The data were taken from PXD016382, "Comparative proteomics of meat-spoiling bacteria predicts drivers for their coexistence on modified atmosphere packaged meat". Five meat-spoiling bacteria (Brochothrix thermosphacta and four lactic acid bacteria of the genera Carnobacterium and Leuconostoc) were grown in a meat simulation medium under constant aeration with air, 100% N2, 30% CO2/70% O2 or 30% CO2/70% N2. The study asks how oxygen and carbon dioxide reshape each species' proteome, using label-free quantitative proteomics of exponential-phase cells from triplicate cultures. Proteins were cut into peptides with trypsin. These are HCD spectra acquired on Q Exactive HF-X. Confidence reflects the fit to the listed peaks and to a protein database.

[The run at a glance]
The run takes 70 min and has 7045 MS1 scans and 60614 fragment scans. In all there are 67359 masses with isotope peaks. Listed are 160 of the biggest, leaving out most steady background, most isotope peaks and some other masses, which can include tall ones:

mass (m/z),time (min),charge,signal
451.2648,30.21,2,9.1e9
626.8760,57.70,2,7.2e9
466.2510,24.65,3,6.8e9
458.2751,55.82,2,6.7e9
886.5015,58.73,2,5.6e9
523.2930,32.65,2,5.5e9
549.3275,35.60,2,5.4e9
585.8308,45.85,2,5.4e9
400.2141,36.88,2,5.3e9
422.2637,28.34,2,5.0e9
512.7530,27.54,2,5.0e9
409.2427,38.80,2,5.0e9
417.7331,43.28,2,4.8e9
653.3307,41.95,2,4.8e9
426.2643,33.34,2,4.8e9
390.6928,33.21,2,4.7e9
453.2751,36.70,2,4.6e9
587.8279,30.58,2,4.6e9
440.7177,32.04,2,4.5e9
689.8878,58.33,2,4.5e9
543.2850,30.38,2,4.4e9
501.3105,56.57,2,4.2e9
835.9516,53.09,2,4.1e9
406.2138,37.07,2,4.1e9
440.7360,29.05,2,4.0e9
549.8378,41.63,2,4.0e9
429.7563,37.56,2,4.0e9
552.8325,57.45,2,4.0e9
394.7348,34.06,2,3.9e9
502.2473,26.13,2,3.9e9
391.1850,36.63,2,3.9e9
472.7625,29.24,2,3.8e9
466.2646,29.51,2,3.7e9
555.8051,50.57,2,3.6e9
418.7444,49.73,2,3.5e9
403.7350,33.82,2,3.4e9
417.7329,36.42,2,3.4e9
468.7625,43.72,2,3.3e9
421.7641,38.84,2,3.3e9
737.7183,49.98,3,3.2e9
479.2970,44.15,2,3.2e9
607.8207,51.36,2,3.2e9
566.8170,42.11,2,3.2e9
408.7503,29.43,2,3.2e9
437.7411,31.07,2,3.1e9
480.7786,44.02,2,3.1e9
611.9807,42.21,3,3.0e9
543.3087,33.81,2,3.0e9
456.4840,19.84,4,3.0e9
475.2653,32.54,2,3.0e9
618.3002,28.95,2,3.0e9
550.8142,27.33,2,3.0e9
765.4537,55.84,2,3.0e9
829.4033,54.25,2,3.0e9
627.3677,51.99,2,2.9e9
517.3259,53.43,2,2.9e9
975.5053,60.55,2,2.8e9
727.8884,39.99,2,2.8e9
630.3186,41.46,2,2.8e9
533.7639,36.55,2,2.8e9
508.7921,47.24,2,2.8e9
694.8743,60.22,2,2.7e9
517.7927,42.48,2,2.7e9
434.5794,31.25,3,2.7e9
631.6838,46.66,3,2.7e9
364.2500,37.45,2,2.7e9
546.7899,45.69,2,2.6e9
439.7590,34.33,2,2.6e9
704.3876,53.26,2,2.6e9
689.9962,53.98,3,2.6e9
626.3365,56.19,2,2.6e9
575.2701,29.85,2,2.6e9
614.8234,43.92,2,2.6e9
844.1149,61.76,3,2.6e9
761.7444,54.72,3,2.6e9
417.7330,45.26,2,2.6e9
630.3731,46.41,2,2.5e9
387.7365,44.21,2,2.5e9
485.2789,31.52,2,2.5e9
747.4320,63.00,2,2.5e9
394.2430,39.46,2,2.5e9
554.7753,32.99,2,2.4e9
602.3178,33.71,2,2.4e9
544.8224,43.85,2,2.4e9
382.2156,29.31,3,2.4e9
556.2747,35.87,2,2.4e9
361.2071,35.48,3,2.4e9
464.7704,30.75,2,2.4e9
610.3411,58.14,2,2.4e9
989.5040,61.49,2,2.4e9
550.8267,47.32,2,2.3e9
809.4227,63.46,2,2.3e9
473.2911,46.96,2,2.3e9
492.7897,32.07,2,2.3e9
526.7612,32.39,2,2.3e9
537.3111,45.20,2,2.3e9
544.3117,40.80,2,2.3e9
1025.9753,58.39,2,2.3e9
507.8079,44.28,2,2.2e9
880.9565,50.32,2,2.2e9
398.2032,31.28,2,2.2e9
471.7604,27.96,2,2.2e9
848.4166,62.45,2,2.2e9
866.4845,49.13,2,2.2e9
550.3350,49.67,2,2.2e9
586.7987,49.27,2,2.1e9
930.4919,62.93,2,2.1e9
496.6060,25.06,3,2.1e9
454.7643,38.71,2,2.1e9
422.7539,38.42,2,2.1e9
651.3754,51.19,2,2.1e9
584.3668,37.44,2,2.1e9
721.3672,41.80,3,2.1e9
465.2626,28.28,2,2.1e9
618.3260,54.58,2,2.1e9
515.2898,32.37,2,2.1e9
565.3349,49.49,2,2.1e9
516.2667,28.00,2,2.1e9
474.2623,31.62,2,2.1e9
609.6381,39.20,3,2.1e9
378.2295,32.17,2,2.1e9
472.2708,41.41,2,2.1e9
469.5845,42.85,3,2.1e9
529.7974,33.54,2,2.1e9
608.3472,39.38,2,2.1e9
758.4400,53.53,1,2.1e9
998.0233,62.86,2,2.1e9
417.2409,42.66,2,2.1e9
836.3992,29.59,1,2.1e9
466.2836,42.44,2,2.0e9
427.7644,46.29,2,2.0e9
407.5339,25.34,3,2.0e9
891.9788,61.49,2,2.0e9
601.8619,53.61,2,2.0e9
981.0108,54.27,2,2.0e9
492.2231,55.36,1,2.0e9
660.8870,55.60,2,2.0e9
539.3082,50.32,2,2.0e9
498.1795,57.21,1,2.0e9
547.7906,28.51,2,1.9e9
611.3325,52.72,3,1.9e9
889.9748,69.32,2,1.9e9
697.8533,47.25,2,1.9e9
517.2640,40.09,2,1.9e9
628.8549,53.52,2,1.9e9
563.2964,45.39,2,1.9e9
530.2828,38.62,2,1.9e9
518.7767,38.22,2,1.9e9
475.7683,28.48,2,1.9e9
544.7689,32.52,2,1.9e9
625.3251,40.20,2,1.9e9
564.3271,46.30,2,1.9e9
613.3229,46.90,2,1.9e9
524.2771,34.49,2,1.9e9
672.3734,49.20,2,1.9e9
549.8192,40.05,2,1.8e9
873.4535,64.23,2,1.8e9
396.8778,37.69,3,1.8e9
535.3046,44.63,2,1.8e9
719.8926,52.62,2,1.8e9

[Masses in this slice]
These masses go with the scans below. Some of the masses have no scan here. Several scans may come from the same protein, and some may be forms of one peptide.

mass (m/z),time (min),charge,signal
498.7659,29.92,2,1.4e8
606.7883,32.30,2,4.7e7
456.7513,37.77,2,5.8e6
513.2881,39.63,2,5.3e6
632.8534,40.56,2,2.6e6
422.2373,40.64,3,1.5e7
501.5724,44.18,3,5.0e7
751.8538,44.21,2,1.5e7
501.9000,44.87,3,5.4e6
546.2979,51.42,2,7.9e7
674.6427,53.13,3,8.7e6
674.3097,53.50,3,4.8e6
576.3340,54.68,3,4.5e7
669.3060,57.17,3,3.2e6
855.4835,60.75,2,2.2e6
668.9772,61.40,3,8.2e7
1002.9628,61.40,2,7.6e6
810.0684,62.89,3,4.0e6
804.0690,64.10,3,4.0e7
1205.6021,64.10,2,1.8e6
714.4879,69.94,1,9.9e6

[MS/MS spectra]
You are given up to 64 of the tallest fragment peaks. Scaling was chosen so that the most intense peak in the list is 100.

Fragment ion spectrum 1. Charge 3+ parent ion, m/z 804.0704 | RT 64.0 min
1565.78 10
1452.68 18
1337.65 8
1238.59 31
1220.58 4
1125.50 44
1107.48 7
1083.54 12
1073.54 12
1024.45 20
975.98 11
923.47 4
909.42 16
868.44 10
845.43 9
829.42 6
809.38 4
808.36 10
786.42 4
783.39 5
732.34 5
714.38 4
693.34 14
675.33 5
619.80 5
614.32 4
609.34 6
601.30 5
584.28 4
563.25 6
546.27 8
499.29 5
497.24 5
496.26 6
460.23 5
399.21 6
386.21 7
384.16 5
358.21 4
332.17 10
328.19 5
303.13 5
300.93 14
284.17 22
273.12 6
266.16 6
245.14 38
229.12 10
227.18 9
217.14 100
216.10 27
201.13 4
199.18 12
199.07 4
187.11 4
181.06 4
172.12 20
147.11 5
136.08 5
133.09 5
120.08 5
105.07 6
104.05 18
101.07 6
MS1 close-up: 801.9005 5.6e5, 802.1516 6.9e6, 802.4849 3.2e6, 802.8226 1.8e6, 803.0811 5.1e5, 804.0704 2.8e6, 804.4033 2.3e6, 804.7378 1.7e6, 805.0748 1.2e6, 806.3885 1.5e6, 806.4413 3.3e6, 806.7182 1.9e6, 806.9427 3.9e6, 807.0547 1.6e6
Matches:
* MLSQSQGLIDVLTDTDFFDHK	0.99
From: UDP-galactopyranose mutase (glf, A0A9Q3XSL1)
Fragment matches: 217.14 -> a2, 1125.50 -> y9, 245.14 -> b2, 1238.59 -> y10, 216.10 -> int. SQ, 284.17 -> y2, 1024.45 -> y8, 1452.68 -> y12, 104.05 -> imm(M), 909.42 -> y7, 693.34 -> y5, 1073.54 -> b10, 1083.54 -> y19^2+, 199.18 -> int. LI-28, 975.98 -> y17^2+, 332.17 -> b3, 868.44 -> y15^2+, 1565.78 -> y13, 229.12 -> int. ID, 808.36 -> y6, 845.43 -> b8, 227.18 -> int. LI, 1337.65 -> y11, 546.27 -> y4, 1107.48 -> y9-18, 386.21 -> int. SQGL, 266.16 -> y2-18, 273.12 -> int. SQG, 563.25 -> y9^2+, 101.07 -> imm(Q), 399.21 -> y3, 147.11 -> y1, 619.80 -> y10^2+, 783.39 -> y13^2+, 732.34 -> b7, 120.08 -> imm(F), 303.13 -> int. SQS, 328.19 -> int. IDV, 675.33 -> y5-18, 460.23 -> b4, 1220.58 -> y10-18, 201.13 -> int. LS, 923.47 -> y16-18^2+

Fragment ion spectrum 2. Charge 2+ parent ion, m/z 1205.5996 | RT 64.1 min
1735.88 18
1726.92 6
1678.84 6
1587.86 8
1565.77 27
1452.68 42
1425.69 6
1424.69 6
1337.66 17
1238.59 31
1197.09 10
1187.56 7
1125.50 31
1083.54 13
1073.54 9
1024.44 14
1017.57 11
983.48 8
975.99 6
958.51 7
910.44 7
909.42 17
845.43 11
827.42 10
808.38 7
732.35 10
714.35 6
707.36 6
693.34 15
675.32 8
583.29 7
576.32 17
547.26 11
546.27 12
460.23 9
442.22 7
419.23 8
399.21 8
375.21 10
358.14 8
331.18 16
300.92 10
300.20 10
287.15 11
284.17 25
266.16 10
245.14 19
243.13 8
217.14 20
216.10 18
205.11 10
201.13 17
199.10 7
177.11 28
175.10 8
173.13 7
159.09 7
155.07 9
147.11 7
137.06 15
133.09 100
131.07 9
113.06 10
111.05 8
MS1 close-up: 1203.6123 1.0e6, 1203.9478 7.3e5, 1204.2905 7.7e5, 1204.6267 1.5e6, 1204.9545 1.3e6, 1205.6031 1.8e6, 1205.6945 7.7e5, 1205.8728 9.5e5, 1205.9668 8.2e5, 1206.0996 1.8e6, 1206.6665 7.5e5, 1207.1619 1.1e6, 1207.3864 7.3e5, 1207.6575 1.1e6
The same neutral mass as scan 1, at another charge and at about the same time. The peaks in common include scan 1's y8, y9, y10, y11, y12, y13, y17^2+ and y19^2+.
Matches:
* MLSQSQGLIDVLTDTDFFDHK	0.99
From: UDP-galactopyranose mutase (glf, A0A9Q3XSL1)
Fragment matches: 1452.68 -> y12, 1238.59 -> y10, 1125.50 -> y9, 1565.77 -> y13, 284.17 -> y2, 217.14 -> a2, 245.14 -> b2, 216.10 -> int. SQ, 1735.88 -> y15, 201.13 -> int. LS, 1337.66 -> y11, 909.42 -> y7, 693.34 -> y5, 1024.44 -> y8, 1083.54 -> y19^2+, 546.27 -> y4, 845.43 -> b8, 547.26 -> b5, 827.42 -> b8-18, 1197.09 -> prec-17^2+, 266.16 -> y2-18, 732.35 -> b7, 460.23 -> b4, 1073.54 -> b10, 675.32 -> b6, 399.21 -> y3, 958.51 -> b9, 147.11 -> y1, 442.22 -> b4-18, 808.38 -> y6, 173.13 -> int. LS-28, 1678.84 -> y14, 975.99 -> y17^2+

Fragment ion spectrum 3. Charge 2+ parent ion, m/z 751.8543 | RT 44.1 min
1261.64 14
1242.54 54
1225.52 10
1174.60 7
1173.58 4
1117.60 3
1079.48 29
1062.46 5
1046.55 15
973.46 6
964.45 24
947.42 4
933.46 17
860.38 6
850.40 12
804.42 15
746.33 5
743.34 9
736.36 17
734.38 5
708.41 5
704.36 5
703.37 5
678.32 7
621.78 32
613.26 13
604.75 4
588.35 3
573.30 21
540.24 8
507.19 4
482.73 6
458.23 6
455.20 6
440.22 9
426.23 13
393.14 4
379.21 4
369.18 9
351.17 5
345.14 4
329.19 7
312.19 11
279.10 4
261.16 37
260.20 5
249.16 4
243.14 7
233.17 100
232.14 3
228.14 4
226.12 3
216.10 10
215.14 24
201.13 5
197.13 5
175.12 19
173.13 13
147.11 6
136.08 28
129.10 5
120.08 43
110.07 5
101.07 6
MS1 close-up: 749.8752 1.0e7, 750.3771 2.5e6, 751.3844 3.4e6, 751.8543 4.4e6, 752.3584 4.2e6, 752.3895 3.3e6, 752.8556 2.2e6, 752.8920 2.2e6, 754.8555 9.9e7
Matches:
* FIYDNNYFNHR	0.99
From: UDP-galactopyranose mutase (glf, A0A9Q3XSL1)
Fragment matches: 233.17 -> a2, 1242.54 -> y9, 120.08 -> imm(F), 261.16 -> b2, 621.78 -> y9^2+, 1079.48 -> y8, 136.08 -> imm(Y), 964.45 -> y7, 573.30 -> y4, 175.12 -> y1, 736.36 -> y5, 613.26 -> y9-17^2+, 426.23 -> y3, 850.40 -> y6, 312.19 -> y2, 1225.52 -> y9-17, 743.34 -> prec-17^2+, 540.24 -> y8^2+, 678.32 -> y10^2+, 482.73 -> y7^2+, 110.07 -> imm(H), 279.10 -> int. YD, 947.42 -> y7-17
Likely interfering peptide: EISGALETDNDVIK, charge 2, m/z 752.39; its peaks: 147.11 -> y1, 243.14 -> b2, 260.20 -> y2, 458.23 -> b5, 588.35 -> y5, 703.37 -> y6, 804.42 -> y7, 933.46 -> y8, 1046.55 -> y9, 1261.64 -> y12

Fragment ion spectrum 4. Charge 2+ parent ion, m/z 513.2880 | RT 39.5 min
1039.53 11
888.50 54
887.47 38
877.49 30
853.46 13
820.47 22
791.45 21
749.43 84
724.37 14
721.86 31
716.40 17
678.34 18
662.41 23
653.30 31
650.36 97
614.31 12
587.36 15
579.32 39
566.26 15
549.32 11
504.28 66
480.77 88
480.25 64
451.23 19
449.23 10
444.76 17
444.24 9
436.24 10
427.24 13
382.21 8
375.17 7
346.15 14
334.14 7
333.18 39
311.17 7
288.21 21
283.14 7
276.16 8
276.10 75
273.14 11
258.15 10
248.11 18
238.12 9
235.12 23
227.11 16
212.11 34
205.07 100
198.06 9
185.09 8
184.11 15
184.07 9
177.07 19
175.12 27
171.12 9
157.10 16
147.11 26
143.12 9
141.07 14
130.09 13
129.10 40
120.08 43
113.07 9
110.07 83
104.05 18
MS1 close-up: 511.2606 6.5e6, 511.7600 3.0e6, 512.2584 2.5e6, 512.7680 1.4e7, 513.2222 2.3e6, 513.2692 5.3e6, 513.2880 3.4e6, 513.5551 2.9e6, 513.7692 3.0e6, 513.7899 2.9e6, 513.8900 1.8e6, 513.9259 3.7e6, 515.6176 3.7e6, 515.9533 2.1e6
Matches:
* HPEIIFGGR	0.99
From: UDP-galactopyranose mutase (glf, A0A9Q3XSL1)
Fragment matches: 110.07 -> imm(H), 504.28 -> prec-18^2+, 120.08 -> imm(F), 175.12 -> y1, 662.41 -> y6, 235.12 -> b2, 791.45 -> y7, 444.76 -> y8^2+, 346.15 -> b3-18, 549.32 -> y5, 436.24 -> y4
Likely interfering peptide: M[+15.9949]GAVAVFGEK, charge 2, m/z 512.77; its peaks: 147.11 -> y1, 205.07 -> b2, 276.10 -> b3, 333.18 -> y3, 480.25 -> y4, 579.32 -> y5, 650.36 -> y6, 749.43 -> y7, 820.47 -> y8, 877.49 -> y9

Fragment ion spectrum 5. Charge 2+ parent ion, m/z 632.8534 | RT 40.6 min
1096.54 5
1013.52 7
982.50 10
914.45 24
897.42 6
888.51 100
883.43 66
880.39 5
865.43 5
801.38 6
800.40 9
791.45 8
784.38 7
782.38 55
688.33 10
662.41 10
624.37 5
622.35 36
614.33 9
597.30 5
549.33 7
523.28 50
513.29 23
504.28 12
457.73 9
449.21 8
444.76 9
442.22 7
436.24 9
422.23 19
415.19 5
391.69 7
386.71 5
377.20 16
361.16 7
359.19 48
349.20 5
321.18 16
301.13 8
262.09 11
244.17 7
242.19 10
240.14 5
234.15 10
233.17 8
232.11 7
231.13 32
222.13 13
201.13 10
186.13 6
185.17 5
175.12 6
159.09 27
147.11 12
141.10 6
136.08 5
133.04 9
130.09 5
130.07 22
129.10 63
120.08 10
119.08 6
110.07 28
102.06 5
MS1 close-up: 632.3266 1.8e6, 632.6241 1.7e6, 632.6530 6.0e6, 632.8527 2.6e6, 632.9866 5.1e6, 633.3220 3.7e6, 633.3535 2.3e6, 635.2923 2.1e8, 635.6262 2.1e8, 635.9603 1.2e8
Against scan 4, the neutral mass is about 239.13 Da heavier. Shared peaks include that scan's y1, y4, y6, y7 and y8^2+.
Matches:
* [-17.0265]-QKHPEIIFGGR	0.99
From: UDP-galactopyranose mutase (glf, A0A9Q3XSL1)
Fragment matches: 888.51 -> y8, 359.19 -> b3-18, 110.07 -> imm(H), 513.29 -> y9^2+, 377.20 -> b3, 222.13 -> b2-18, 504.28 -> y9-18^2+, 662.41 -> y6, 120.08 -> imm(F), 436.24 -> y4, 444.76 -> y8^2+, 791.45 -> y7, 175.12 -> y1, 240.14 -> b2, 349.20 -> a3, 102.06 -> imm(E)

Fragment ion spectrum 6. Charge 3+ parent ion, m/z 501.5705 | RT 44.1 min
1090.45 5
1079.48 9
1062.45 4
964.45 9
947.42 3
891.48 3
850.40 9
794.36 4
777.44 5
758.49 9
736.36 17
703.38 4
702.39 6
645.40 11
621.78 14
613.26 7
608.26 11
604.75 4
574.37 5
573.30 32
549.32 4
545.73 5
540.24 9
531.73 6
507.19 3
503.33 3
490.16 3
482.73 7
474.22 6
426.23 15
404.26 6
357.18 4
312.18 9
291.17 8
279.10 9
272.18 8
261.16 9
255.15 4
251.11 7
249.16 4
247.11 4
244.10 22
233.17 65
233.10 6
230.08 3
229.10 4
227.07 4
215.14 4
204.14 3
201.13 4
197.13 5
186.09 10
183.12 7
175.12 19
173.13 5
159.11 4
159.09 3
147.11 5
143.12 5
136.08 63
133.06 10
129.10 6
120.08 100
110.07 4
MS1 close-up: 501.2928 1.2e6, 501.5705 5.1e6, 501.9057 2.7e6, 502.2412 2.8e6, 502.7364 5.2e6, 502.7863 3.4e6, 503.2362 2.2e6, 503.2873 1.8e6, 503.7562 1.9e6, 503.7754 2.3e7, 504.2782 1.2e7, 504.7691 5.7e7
The same neutral mass as scan 3, in a different charge state and at about the same time. Recurring here: that scan's y4, y5, y6, y7, y7^2+, y8, y8^2+ and y9^2+.
Matches:
* FIYDNNYFNHR	0.99
From: UDP-galactopyranose mutase (glf, A0A9Q3XSL1)
Fragment matches: 120.08 -> imm(F), 233.17 -> a2, 136.08 -> imm(Y), 573.30 -> y4, 175.12 -> y1, 736.36 -> y5, 426.23 -> y3, 621.78 -> y9^2+, 964.45 -> y7, 850.40 -> y6, 540.24 -> y8^2+, 261.16 -> b2, 312.18 -> y2, 1079.48 -> y8, 279.10 -> int. YD, 613.26 -> y9-17^2+, 251.11 -> int. YD-28, 482.73 -> y7^2+, 531.73 -> y8-17^2+, 474.22 -> y7-17^2+, 110.07 -> imm(H), 229.10 -> int. NN, 1062.45 -> y8-17, 230.08 -> int. DN, 507.19 -> int. YDNN, 947.42 -> y7-17

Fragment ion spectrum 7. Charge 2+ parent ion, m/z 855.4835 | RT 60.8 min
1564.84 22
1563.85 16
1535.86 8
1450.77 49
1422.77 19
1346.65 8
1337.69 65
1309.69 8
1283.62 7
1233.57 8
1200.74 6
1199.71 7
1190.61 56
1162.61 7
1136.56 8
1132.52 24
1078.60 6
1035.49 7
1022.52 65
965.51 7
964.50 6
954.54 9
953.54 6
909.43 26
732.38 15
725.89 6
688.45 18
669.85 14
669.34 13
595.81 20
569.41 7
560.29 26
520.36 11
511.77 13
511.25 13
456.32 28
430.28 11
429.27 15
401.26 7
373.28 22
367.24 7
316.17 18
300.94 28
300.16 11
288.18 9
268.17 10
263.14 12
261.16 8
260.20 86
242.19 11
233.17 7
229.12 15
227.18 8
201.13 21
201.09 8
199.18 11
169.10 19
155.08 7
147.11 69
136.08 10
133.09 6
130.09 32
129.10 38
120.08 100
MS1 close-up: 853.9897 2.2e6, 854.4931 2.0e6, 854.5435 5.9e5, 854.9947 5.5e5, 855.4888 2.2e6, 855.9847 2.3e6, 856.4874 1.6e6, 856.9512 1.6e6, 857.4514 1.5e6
Matches:
* [-17.0265]-QWGRPATELPAFIIK	0.99
From: UDP-galactopyranose mutase (glf, A0A9Q3XSL1)
Fragment matches: 120.08 -> imm(F), 260.20 -> y2, 147.11 -> y1, 1337.69 -> b12, 1022.52 -> b9, 1190.61 -> b11, 1450.77 -> b13, 129.10 -> y1-18, 130.09 -> y1-17, 560.29 -> b10^2+, 909.43 -> b8, 1564.84 -> b14 iso1, 373.28 -> y3, 595.81 -> b11^2+, 1422.77 -> a13, 169.10 -> int. PA, 316.17 -> int. PAF, 688.45 -> y6, 1563.85 -> b14, 669.85 -> b12^2+ iso1, 511.77 -> b9^2+, 511.25 -> b4, 669.34 -> b12^2+, 199.18 -> int. II-28, 242.19 -> y2-18, 520.36 -> y4, 1535.86 -> a14, 261.16 -> int. FI, 1309.69 -> a12, 227.18 -> int. II, 233.17 -> int. FI-28, 1199.71 -> y11, 725.89 -> b13^2+

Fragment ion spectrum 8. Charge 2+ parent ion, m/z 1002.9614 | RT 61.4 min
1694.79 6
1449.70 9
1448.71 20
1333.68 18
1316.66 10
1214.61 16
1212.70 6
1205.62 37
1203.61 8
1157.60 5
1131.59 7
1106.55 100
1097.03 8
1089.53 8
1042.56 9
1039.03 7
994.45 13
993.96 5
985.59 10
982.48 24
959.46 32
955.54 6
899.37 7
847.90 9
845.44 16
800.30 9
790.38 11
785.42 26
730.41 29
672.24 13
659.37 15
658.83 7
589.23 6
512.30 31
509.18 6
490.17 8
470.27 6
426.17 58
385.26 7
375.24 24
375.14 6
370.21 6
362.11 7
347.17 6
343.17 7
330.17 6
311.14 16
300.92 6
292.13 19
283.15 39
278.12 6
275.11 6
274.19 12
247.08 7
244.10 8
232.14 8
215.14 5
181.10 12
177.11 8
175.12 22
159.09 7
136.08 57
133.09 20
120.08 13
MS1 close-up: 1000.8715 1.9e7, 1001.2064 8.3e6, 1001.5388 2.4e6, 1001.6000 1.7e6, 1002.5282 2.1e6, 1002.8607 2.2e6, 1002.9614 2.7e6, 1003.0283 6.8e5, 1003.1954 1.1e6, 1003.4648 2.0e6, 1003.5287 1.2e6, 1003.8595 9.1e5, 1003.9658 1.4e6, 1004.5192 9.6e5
Matches:
* YFDMDQVFNDAFHTVR	0.99
From: UDP-galactopyranose mutase (glf, A0A9Q3XSL1)
Fragment matches: 1106.55 -> y9, 426.17 -> b3, 136.08 -> imm(Y), 283.15 -> a2, 1205.62 -> y10, 512.30 -> y4, 730.41 -> y6, 375.24 -> y3, 175.12 -> y1, 1448.71 -> y12, 1333.68 -> y11, 845.44 -> y7, 311.14 -> b2, 659.37 -> y5, 672.24 -> b5, 994.45 -> prec-17^2+, 120.08 -> imm(F), 274.19 -> y2, 790.38 -> y13^2+, 1316.66 -> y11-17, 847.90 -> y14^2+, 800.30 -> b6, 1089.53 -> y9-17, 490.17 -> int. DMDQ, 244.10 -> int. DQ, 658.83 -> y11-17^2+, 899.37 -> b7, 343.17 -> int. DQV, 247.08 -> int. DM, 362.11 -> int. DMD, 509.18 -> int. FDMD, 1694.79 -> y14, 375.14 -> int. MDQ, 993.96 -> prec-18^2+

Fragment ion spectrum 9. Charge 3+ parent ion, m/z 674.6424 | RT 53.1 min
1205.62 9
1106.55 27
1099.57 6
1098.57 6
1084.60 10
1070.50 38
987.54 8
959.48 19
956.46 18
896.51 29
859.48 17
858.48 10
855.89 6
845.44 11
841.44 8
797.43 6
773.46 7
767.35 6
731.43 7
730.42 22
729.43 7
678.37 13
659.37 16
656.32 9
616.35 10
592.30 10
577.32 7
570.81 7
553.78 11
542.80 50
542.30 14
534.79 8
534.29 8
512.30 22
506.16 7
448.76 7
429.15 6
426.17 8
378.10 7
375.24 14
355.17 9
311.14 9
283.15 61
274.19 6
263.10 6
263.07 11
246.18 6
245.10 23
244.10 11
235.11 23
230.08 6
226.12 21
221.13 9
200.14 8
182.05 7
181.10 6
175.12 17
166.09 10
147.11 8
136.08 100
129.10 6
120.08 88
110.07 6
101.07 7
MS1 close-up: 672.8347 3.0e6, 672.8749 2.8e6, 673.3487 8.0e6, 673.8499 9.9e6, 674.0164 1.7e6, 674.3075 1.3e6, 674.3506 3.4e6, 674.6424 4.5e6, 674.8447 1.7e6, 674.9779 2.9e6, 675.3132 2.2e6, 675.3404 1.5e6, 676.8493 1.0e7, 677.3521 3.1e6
Matches:
* YFDM[+15.9949]DQVFNDAFHTVR via the M+1 peak	0.99
From: UDP-galactopyranose mutase (glf, A0A9Q3XSL1)
Fragment matches: 136.08 -> imm(Y), 120.08 -> imm(F), 283.15 -> a2, 1106.55 -> y9, 235.11 -> int. FD-28, 512.30 -> y4, 959.48 -> y8, 175.12 -> y1, 659.37 -> y5, 375.24 -> y3, 553.78 -> y9^2+, 845.44 -> y7, 263.07 -> int. DM[+15.9949], 244.10 -> int. DQ, 1205.62 -> y10, 311.14 -> b2, 426.17 -> b3, 506.16 -> int. DM[+15.9949]DQ, 101.07 -> imm(Q), 378.10 -> int. DM[+15.9949]D, 110.07 -> imm(H), 855.89 -> y14^2+, 263.10 -> int. FD, 230.08 -> int. ND, 274.19 -> y2

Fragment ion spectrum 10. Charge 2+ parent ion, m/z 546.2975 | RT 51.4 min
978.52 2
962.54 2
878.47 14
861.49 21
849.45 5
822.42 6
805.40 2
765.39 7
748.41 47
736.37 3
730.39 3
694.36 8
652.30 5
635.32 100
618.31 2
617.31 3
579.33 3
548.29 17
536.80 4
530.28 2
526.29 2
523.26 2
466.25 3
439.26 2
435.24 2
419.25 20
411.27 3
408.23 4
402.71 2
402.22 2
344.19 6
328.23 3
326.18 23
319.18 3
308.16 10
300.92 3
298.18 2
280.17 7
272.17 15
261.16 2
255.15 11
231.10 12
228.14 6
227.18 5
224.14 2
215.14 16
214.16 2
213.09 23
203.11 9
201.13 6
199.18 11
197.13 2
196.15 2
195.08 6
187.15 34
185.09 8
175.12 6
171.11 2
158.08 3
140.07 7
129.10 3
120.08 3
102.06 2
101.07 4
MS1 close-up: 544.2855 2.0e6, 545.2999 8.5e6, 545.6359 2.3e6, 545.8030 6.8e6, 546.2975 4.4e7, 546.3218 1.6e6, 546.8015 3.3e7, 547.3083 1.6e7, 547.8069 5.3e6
Matches:
* ETLLSEFPR	0.99
From: UDP-galactopyranose mutase (glf, A0A9Q3XSL1)
Fragment matches: 635.32 -> y5, 748.41 -> y6, 213.09 -> b2-18, 326.18 -> b3-18, 861.49 -> y7, 419.25 -> y3, 548.29 -> y4, 272.17 -> y2, 231.10 -> b2, 199.18 -> int. LL-28, 255.15 -> y2-17, 203.11 -> a2, 344.19 -> b3, 175.12 -> y1, 201.13 -> int. LS, 227.18 -> int. LL, 617.31 -> y5-18, 730.39 -> y6-18, 120.08 -> imm(F), 439.26 -> b4-18, 102.06 -> a1, 402.22 -> y3-17, 530.28 -> y4-18, 962.54 -> y8, 526.29 -> b5-18
Likely interfering peptide: TLLIEDFNK, charge 2, m/z 546.81; its peaks: 215.14 -> b2, 261.16 -> y2, 328.23 -> b3, 408.23 -> y3, 523.26 -> y4, 652.30 -> y5, 765.39 -> y6, 878.47 -> y7

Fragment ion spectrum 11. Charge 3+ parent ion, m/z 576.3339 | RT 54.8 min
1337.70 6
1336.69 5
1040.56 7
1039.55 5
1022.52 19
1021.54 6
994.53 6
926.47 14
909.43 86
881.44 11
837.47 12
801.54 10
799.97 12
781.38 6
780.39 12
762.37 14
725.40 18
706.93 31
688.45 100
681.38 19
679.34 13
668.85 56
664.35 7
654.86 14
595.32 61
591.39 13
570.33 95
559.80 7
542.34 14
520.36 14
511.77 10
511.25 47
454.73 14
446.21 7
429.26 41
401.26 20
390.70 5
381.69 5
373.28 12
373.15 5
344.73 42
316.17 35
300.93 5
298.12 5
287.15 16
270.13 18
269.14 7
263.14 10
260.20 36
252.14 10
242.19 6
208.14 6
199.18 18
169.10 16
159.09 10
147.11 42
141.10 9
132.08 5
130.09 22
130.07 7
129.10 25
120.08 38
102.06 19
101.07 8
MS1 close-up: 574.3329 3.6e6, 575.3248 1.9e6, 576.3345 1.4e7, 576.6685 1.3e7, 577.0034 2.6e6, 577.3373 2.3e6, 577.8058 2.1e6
Against scan 7, the neutral mass is about 17.03 Da heavier. Recurring here: scan 7's y1, y2, y3, y4 and y6. Moved by the same mass: that scan's b9 to 1039.55.
Matches:
* QWGRPATELPAFIIK	0.99
From: UDP-galactopyranose mutase (glf, A0A9Q3XSL1)
Fragment matches: 688.45 -> y6, 570.33 -> prec-18^3+, 909.43 -> b8-17, 595.32 -> b11-18^2+, 668.85 -> b12-18^2+, 511.25 -> b4-17, 344.73 -> y6^2+, 147.11 -> y1, 429.26 -> int. LPAF, 120.08 -> imm(F), 260.20 -> y2, 316.17 -> int. PAF, 706.93 -> y13^2+, 129.10 -> y1-18, 130.09 -> y1-17, 1022.52 -> b9-17, 102.06 -> imm(E), 725.40 -> b13-18^2+, 169.10 -> int. PA, 287.15 -> a2, 454.73 -> b8-18^2+, 542.34 -> int. PAFII, 520.36 -> y4, 679.34 -> b6-17, 591.39 -> y5, 780.39 -> b7-17, 373.28 -> y3, 799.97 -> y14^2+, 801.54 -> y7, 159.09 -> imm(W), 141.10 -> int. PA-28, 101.07 -> a1, 559.80 -> b10-18^2+, 1021.54 -> b9-18, 1337.70 -> b12-18 iso1, 242.19 -> y2-18, 298.12 -> b2-17, 390.70 -> b7-17^2+, 1336.69 -> b12-18, 1039.55 -> b9

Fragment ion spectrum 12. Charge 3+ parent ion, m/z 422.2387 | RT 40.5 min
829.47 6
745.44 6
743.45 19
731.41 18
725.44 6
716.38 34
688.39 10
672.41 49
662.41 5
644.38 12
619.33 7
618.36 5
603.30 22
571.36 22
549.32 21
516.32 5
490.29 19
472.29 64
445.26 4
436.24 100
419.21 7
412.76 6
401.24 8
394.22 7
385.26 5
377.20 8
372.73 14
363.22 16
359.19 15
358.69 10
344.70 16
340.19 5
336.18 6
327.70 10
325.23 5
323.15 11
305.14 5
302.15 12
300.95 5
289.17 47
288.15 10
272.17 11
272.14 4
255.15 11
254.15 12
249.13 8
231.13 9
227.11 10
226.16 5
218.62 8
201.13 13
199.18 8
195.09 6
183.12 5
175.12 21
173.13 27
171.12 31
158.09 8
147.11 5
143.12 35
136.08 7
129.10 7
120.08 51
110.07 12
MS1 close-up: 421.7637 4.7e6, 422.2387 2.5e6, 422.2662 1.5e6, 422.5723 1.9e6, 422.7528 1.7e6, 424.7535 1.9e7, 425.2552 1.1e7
Same neutral mass as scan 5, in a different charge state and at about the same time. The peaks in common include that scan's b3, y1, y4 and y6.
Matches:
* [-17.0265]-QKHPEIIFGGR	0.99
From: UDP-galactopyranose mutase (glf, A0A9Q3XSL1)
Fragment matches: 436.24 -> y4, 120.08 -> imm(F), 289.17 -> y3, 716.38 -> b6, 603.30 -> b5, 549.32 -> y5, 175.12 -> y1, 359.19 -> b3-18, 110.07 -> imm(H), 302.15 -> b5^2+, 688.39 -> a6, 227.11 -> int. PE, 358.69 -> b6^2+, 218.62 -> y4^2+, 158.09 -> y1-17, 377.20 -> b3, 419.21 -> y4-17, 829.47 -> b7, 662.41 -> y6, 340.19 -> int. PEI, 272.14 -> y3-17
Likely interfering peptide: VATVSLPR, charge 2, m/z 421.76; its peaks: 171.12 -> b2, 385.26 -> y3, 472.29 -> y4, 571.36 -> y5, 672.41 -> y6, 743.45 -> y7

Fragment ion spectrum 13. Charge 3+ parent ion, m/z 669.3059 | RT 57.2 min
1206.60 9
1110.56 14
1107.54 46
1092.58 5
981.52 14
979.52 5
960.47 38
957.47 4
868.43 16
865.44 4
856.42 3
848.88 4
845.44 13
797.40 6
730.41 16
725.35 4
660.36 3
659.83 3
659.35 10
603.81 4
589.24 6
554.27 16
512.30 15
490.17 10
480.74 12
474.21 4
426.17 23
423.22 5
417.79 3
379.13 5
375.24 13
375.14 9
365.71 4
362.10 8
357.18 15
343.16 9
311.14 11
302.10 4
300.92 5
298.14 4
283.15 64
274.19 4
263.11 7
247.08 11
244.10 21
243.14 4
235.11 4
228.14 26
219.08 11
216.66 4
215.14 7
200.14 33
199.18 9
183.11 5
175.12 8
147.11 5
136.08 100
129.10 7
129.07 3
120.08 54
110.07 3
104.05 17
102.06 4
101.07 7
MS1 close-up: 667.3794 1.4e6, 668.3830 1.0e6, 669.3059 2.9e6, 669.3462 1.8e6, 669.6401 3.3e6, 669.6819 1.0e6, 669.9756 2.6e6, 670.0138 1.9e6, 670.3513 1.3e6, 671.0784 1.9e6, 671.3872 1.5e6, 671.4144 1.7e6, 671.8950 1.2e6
Against scan 8, the neutral mass is about 0.99 Da heavier. Shared peaks include that scan's b2, b3, y1, y2, y3, y4, y6 and y7. Moved by the same mass: that scan's y9 to 1107.54, y10 to 1206.60.
Matches:
* YFDMDQVFN[+0.9840]DAFHTVR	0.99
From: UDP-galactopyranose mutase (glf, A0A9Q3XSL1)
Fragment matches: 136.08 -> imm(Y), 283.15 -> a2, 120.08 -> imm(F), 1107.54 -> y9, 960.47 -> y8, 200.14 -> int. QV-28, 228.14 -> int. QV, 426.17 -> b3, 244.10 -> int. DQ, 104.05 -> imm(M), 730.41 -> y6, 554.27 -> y9^2+, 512.30 -> y4, 845.44 -> y7, 375.24 -> y3, 480.74 -> y8^2+, 311.14 -> b2, 247.08 -> int. DM, 219.08 -> int. DM-28, 490.17 -> int. DMDQ, 1206.60 -> y10, 375.14 -> int. MDQ, 343.16 -> int. DQV, 175.12 -> y1, 362.10 -> int. DMD, 263.11 -> int. FD, 101.07 -> imm(Q), 423.22 -> y7^2+, 725.35 -> y12^2+, 274.19 -> y2, 365.71 -> y6^2+, 603.81 -> y10^2+, 235.11 -> int. FD-28, 474.21 -> int. MDQV, 302.10 -> int. N[+0.9840]DA, 110.07 -> imm(H)

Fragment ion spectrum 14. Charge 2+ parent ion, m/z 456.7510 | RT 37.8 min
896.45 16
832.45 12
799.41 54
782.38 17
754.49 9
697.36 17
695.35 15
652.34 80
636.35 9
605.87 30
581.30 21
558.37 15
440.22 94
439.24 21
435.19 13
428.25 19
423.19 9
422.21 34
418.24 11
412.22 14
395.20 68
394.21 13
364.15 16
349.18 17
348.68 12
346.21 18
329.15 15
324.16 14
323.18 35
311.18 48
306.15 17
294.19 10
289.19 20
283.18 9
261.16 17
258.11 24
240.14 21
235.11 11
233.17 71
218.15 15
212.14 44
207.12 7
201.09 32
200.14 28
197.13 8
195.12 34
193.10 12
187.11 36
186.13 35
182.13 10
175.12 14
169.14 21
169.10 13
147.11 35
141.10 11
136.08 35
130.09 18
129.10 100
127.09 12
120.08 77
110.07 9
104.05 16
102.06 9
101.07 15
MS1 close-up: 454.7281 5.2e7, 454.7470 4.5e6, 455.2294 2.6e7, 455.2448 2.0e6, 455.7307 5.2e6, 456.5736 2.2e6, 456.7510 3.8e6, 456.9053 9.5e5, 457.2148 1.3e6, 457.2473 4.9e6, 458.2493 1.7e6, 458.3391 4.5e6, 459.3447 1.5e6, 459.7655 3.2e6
Matches:
* IFAYEAAK	0.99
From: UDP-galactopyranose mutase (glf, A0A9Q3XSL1)
Fragment matches: 129.10 -> y1-18, 652.34 -> y6, 120.08 -> imm(F), 233.17 -> a2, 799.41 -> y7, 136.08 -> imm(Y), 147.11 -> y1, 200.14 -> y2-18, 581.30 -> y5, 289.19 -> y3, 130.09 -> y1-17, 261.16 -> b2, 782.38 -> y7-17, 364.15 -> int. AYE, 218.15 -> y2, 695.35 -> b6, 435.19 -> int. AYEA, 418.24 -> y4, 102.06 -> imm(E)

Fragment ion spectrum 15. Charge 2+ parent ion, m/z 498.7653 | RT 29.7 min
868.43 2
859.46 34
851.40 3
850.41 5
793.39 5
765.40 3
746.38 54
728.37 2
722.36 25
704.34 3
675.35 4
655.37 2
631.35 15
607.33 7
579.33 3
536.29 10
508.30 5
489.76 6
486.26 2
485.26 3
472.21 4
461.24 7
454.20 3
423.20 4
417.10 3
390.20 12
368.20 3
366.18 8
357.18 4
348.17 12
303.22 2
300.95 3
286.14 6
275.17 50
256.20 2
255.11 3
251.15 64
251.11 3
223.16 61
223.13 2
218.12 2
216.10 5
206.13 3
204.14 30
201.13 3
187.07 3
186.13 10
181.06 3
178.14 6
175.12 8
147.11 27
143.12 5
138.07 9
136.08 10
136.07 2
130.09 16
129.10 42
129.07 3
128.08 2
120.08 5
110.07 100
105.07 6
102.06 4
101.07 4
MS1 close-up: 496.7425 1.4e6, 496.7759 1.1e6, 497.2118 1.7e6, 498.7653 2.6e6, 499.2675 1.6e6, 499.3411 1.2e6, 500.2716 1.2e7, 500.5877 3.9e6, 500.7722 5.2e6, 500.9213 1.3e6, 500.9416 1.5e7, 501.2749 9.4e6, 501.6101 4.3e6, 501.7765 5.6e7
Matches:
* HLDGLADAGK	0.99
From: UDP-galactopyranose mutase (glf, A0A9Q3XSL1)
Fragment matches: 110.07 -> imm(H), 251.15 -> b2, 223.16 -> a2, 746.38 -> y8, 275.17 -> y3, 129.10 -> y1-18, 859.46 -> y9, 204.14 -> y2, 147.11 -> y1, 722.36 -> b7, 130.09 -> y1-17, 631.35 -> y7, 390.20 -> y4, 348.17 -> b3-18, 186.13 -> y2-18, 536.29 -> b5, 366.18 -> b3, 461.24 -> y5, 607.33 -> b6, 489.76 -> prec-18^2+, 286.14 -> int. LDG, 850.41 -> b9, 793.39 -> b8, 423.20 -> b4, 101.07 -> int. AG-28, 357.18 -> int. DGLA, 187.07 -> int. AD, 765.40 -> a8, 129.07 -> int. AG, 579.33 -> a6, 728.37 -> y8-18

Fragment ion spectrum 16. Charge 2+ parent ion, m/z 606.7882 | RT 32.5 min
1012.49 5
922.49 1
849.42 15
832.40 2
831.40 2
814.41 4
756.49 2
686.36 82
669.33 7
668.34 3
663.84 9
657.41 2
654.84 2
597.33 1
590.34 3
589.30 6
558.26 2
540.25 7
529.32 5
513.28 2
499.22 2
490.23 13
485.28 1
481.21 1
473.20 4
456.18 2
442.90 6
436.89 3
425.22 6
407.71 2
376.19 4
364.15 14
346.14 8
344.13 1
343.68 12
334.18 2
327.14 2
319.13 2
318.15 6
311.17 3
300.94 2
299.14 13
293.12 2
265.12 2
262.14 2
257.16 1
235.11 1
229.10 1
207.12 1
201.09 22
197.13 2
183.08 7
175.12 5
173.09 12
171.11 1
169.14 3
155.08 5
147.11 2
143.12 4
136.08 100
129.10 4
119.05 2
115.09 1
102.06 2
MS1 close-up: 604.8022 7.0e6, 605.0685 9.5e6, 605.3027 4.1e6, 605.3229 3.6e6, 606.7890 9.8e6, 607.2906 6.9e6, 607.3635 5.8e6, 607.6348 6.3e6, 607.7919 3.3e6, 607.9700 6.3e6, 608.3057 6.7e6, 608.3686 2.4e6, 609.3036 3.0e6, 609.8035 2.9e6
Matches:
* EAYYPVNNDK	0.99
From: UDP-galactopyranose mutase (glf, A0A9Q3XSL1)
Fragment matches: 136.08 -> imm(Y), 686.36 -> y6, 201.09 -> b2, 849.42 -> y7, 364.15 -> b3, 490.23 -> y4, 299.14 -> int. YY-28, 343.68 -> y6^2+, 173.09 -> a2, 346.14 -> b3-18, 669.33 -> y6-17, 183.08 -> b2-18, 540.25 -> int. PVNND, 589.30 -> y5, 425.22 -> y7^2+, 1012.49 -> y8, 376.19 -> y3, 473.20 -> y4-17, 129.10 -> y1-18, 169.14 -> int. PV-28, 668.34 -> y6-18, 311.17 -> int. PVN, 197.13 -> int. PV, 327.14 -> int. YY, 102.06 -> a1, 147.11 -> y1, 262.14 -> y2, 832.40 -> y7-17, 831.40 -> y7-18, 235.11 -> int. AY, 344.13 -> int. NND, 207.12 -> int. AY-28, 229.10 -> int. NN

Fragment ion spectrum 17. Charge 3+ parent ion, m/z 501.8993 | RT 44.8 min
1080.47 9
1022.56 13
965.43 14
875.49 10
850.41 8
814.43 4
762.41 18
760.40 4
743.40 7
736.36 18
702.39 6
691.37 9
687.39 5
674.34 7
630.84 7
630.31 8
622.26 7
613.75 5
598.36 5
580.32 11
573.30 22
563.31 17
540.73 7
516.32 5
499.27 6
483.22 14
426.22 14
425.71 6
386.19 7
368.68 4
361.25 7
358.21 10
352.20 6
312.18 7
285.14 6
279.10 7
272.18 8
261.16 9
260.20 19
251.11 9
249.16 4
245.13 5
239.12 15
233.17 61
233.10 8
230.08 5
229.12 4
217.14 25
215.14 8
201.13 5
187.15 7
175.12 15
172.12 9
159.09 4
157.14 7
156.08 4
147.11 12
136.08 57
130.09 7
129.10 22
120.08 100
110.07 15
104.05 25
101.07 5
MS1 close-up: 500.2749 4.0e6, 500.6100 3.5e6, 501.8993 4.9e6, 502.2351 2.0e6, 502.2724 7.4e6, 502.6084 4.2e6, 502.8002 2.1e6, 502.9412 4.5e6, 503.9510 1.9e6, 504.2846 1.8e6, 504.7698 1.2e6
Against scan 3, the neutral mass is about 0.98 Da heavier. Shared peaks include scan 3's b2, y1, y2, y3, y4, y5 and y6. Shifted by that mass, divided by the ion's charge: that scan's y7 to 965.43, y7^2+ to 483.22, y8 to 1080.47, y8^2+ to 540.73, y9^2+ to 622.26.
Matches:
* FIYDN[+0.9840]NYFNHR	0.98
From: UDP-galactopyranose mutase (glf, A0A9Q3XSL1)
Fragment matches: 120.08 -> imm(F), 233.17 -> a2, 136.08 -> imm(Y), 573.30 -> y4, 736.36 -> y5, 110.07 -> imm(H), 175.12 -> y1, 965.43 -> y7, 426.22 -> y3, 483.22 -> y7^2+, 1080.47 -> y8, 251.11 -> int. YD-28, 261.16 -> b2, 850.41 -> y6, 279.10 -> int. YD, 622.26 -> y9^2+, 540.73 -> y8^2+, 312.18 -> y2, 425.71 -> y6^2+, 613.75 -> y9-17^2+, 230.08 -> int. N[+0.9840]N, 368.68 -> y5^2+

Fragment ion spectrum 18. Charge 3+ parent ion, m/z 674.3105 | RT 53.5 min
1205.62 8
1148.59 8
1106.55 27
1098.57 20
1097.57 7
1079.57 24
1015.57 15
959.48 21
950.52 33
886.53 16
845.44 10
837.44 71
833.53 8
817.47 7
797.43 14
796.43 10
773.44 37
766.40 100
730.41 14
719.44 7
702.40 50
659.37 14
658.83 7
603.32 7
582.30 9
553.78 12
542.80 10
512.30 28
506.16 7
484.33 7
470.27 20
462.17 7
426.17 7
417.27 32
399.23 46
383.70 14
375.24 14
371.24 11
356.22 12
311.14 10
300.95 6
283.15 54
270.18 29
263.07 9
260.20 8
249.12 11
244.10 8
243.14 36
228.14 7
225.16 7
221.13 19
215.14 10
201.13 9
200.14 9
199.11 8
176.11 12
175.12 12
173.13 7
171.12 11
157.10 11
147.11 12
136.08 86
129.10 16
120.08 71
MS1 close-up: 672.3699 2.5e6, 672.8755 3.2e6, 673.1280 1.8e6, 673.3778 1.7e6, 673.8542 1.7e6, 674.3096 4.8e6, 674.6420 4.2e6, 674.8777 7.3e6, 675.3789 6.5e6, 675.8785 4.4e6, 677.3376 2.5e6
Relative to scan 8, the neutral mass is about 16.00 Da heavier. Shared peaks include scan 8's y1, y3, y4, y5, y6, y7, y9 and y10.
Matches:
* YFDM[+15.9949]DQVFNDAFHTVR	0.99
From: UDP-galactopyranose mutase (glf, A0A9Q3XSL1)
Fragment matches: 136.08 -> imm(Y), 120.08 -> imm(F), 283.15 -> a2, 512.30 -> y4, 1106.55 -> y9, 959.48 -> y8, 730.41 -> y6, 659.37 -> y5, 375.24 -> y3, 553.78 -> y9^2+, 175.12 -> y1, 845.44 -> y7, 311.14 -> b2, 1205.62 -> y10, 506.16 -> int. DM[+15.9949]DQ, 426.17 -> b3, 603.32 -> y10^2+, 658.83 -> y11-17^2+

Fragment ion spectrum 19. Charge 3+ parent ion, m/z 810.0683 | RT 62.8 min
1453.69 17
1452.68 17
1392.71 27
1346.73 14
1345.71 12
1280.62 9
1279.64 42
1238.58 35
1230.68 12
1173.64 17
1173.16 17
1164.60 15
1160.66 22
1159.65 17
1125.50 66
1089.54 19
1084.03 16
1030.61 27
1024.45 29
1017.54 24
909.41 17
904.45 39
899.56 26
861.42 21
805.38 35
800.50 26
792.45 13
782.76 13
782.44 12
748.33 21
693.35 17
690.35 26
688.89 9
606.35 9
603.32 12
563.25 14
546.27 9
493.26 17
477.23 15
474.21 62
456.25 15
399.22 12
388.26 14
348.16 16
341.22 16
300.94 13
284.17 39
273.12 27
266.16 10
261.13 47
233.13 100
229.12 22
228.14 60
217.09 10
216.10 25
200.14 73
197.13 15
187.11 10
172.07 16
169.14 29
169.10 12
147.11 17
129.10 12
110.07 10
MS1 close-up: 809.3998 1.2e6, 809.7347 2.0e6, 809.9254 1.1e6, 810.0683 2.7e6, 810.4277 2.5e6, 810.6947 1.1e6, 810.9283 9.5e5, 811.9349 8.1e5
Matches:
* M[+15.9949]LSQSQGLIDVLTDTDFFDHK via the M+2 peak	0.99
From: UDP-galactopyranose mutase (glf, A0A9Q3XSL1)
Fragment matches: 233.13 -> a2, 1125.50 -> y9, 261.13 -> b2, 284.17 -> y2, 1238.58 -> y10, 1024.45 -> y8, 273.12 -> int. SQG, 861.42 -> b8, 748.33 -> b7, 1089.54 -> b10, 1453.69 -> y12 iso1, 693.35 -> y5, 147.11 -> y1, 1452.68 -> y12, 909.41 -> y7, 348.16 -> b3, 197.13 -> b2-64, 563.25 -> b5, 129.10 -> y1-18, 266.16 -> y2-18, 110.07 -> imm(H), 546.27 -> y4

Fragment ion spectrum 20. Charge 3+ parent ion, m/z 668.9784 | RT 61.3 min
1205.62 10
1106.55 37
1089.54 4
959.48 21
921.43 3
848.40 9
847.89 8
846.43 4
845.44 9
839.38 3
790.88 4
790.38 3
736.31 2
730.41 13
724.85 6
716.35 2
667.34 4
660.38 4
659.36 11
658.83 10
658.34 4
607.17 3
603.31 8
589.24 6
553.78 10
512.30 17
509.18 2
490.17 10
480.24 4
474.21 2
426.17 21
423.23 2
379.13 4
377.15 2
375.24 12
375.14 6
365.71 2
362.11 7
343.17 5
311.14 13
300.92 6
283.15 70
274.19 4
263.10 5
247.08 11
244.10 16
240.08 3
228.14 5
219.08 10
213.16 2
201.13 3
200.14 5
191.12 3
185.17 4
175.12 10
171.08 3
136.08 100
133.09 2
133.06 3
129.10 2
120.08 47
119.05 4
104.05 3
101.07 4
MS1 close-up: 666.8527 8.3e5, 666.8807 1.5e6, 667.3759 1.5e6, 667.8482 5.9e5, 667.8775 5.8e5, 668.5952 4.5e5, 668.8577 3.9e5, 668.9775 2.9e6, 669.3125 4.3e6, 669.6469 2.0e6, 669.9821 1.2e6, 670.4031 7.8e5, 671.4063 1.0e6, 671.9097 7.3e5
Same neutral mass as scan 8, at another charge and at about the same time. The peaks in common include that scan's y3, y4, y6, y7, y9, y10, y13^2+ and y14^2+.
Matches:
* YFDMDQVFNDAFHTVR	0.99
From: UDP-galactopyranose mutase (glf, A0A9Q3XSL1)
Fragment matches: 136.08 -> imm(Y), 283.15 -> a2, 120.08 -> imm(F), 1106.55 -> y9, 426.17 -> b3, 959.48 -> y8, 512.30 -> y4, 244.10 -> int. DQ, 311.14 -> b2, 730.41 -> y6, 375.24 -> y3, 247.08 -> int. DM, 1205.62 -> y10, 490.17 -> int. DMDQ, 175.12 -> y1, 658.83 -> y11-17^2+, 553.78 -> y9^2+, 219.08 -> int. DM-28, 845.44 -> y7, 848.40 -> y14^2+ iso1, 603.31 -> y10^2+, 847.89 -> y14^2+, 362.11 -> int. DMD, 375.14 -> int. MDQ, 724.85 -> y12^2+, 343.17 -> int. DQV, 200.14 -> int. QV-28, 263.10 -> int. FD, 228.14 -> int. QV, 480.24 -> y8^2+, 274.19 -> y2, 101.07 -> imm(Q), 658.34 -> y11-18^2+, 667.34 -> y11^2+, 790.88 -> y13^2+ iso1, 790.38 -> y13^2+, 839.38 -> y14-17^2+, 104.05 -> imm(M), 921.43 -> y15^2+, 201.13 -> int. TV, 377.15 -> int. FND, 716.35 -> y12-17^2+, 365.71 -> y6^2+, 509.18 -> int. FDMD, 423.23 -> y7^2+

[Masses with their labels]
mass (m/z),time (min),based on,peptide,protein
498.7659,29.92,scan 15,HLDGLADAGK,glf
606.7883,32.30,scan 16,EAYYPVNNDK,glf
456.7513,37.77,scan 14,IFAYEAAK,glf
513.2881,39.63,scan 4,HPEIIFGGR,glf
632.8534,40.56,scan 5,[-17.0265]-QKHPEIIFGGR,glf
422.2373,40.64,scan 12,[-17.0265]-QKHPEIIFGGR,glf
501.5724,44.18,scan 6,FIYDNNYFNHR,glf
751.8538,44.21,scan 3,FIYDNNYFNHR,glf
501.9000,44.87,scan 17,FIYDN[+0.9840]NYFNHR,glf
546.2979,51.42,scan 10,ETLLSEFPR,glf
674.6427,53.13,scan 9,YFDM[+15.9949]DQVFNDAFHTVR via the M+1 peak,glf
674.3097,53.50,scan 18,YFDM[+15.9949]DQVFNDAFHTVR,glf
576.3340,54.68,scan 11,QWGRPATELPAFIIK,glf
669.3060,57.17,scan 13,YFDMDQVFN[+0.9840]DAFHTVR,glf
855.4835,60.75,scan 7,[-17.0265]-QWGRPATELPAFIIK,glf
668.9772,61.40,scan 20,YFDMDQVFNDAFHTVR,glf
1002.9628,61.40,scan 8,YFDMDQVFNDAFHTVR,glf
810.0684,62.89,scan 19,M[+15.9949]LSQSQGLIDVLTDTDFFDHK via the M+2 peak,glf
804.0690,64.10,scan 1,MLSQSQGLIDVLTDTDFFDHK,glf
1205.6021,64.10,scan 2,MLSQSQGLIDVLTDTDFFDHK,glf
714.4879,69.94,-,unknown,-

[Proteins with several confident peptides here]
- Scans 1, 2, 3, 4, 5, 6, 7, 8, 9, 10, 11, 12, 13, 14, 15, 16, 17, 18, 19 and 20: 10 peptides of UDP-galactopyranose mutase (glf, A0A9Q3XSL1). These scans cover residues 23-30, 167-181, 187-197, 213-242, 300-309, 325-334, 348-358 and 364-379 of its 396 residues.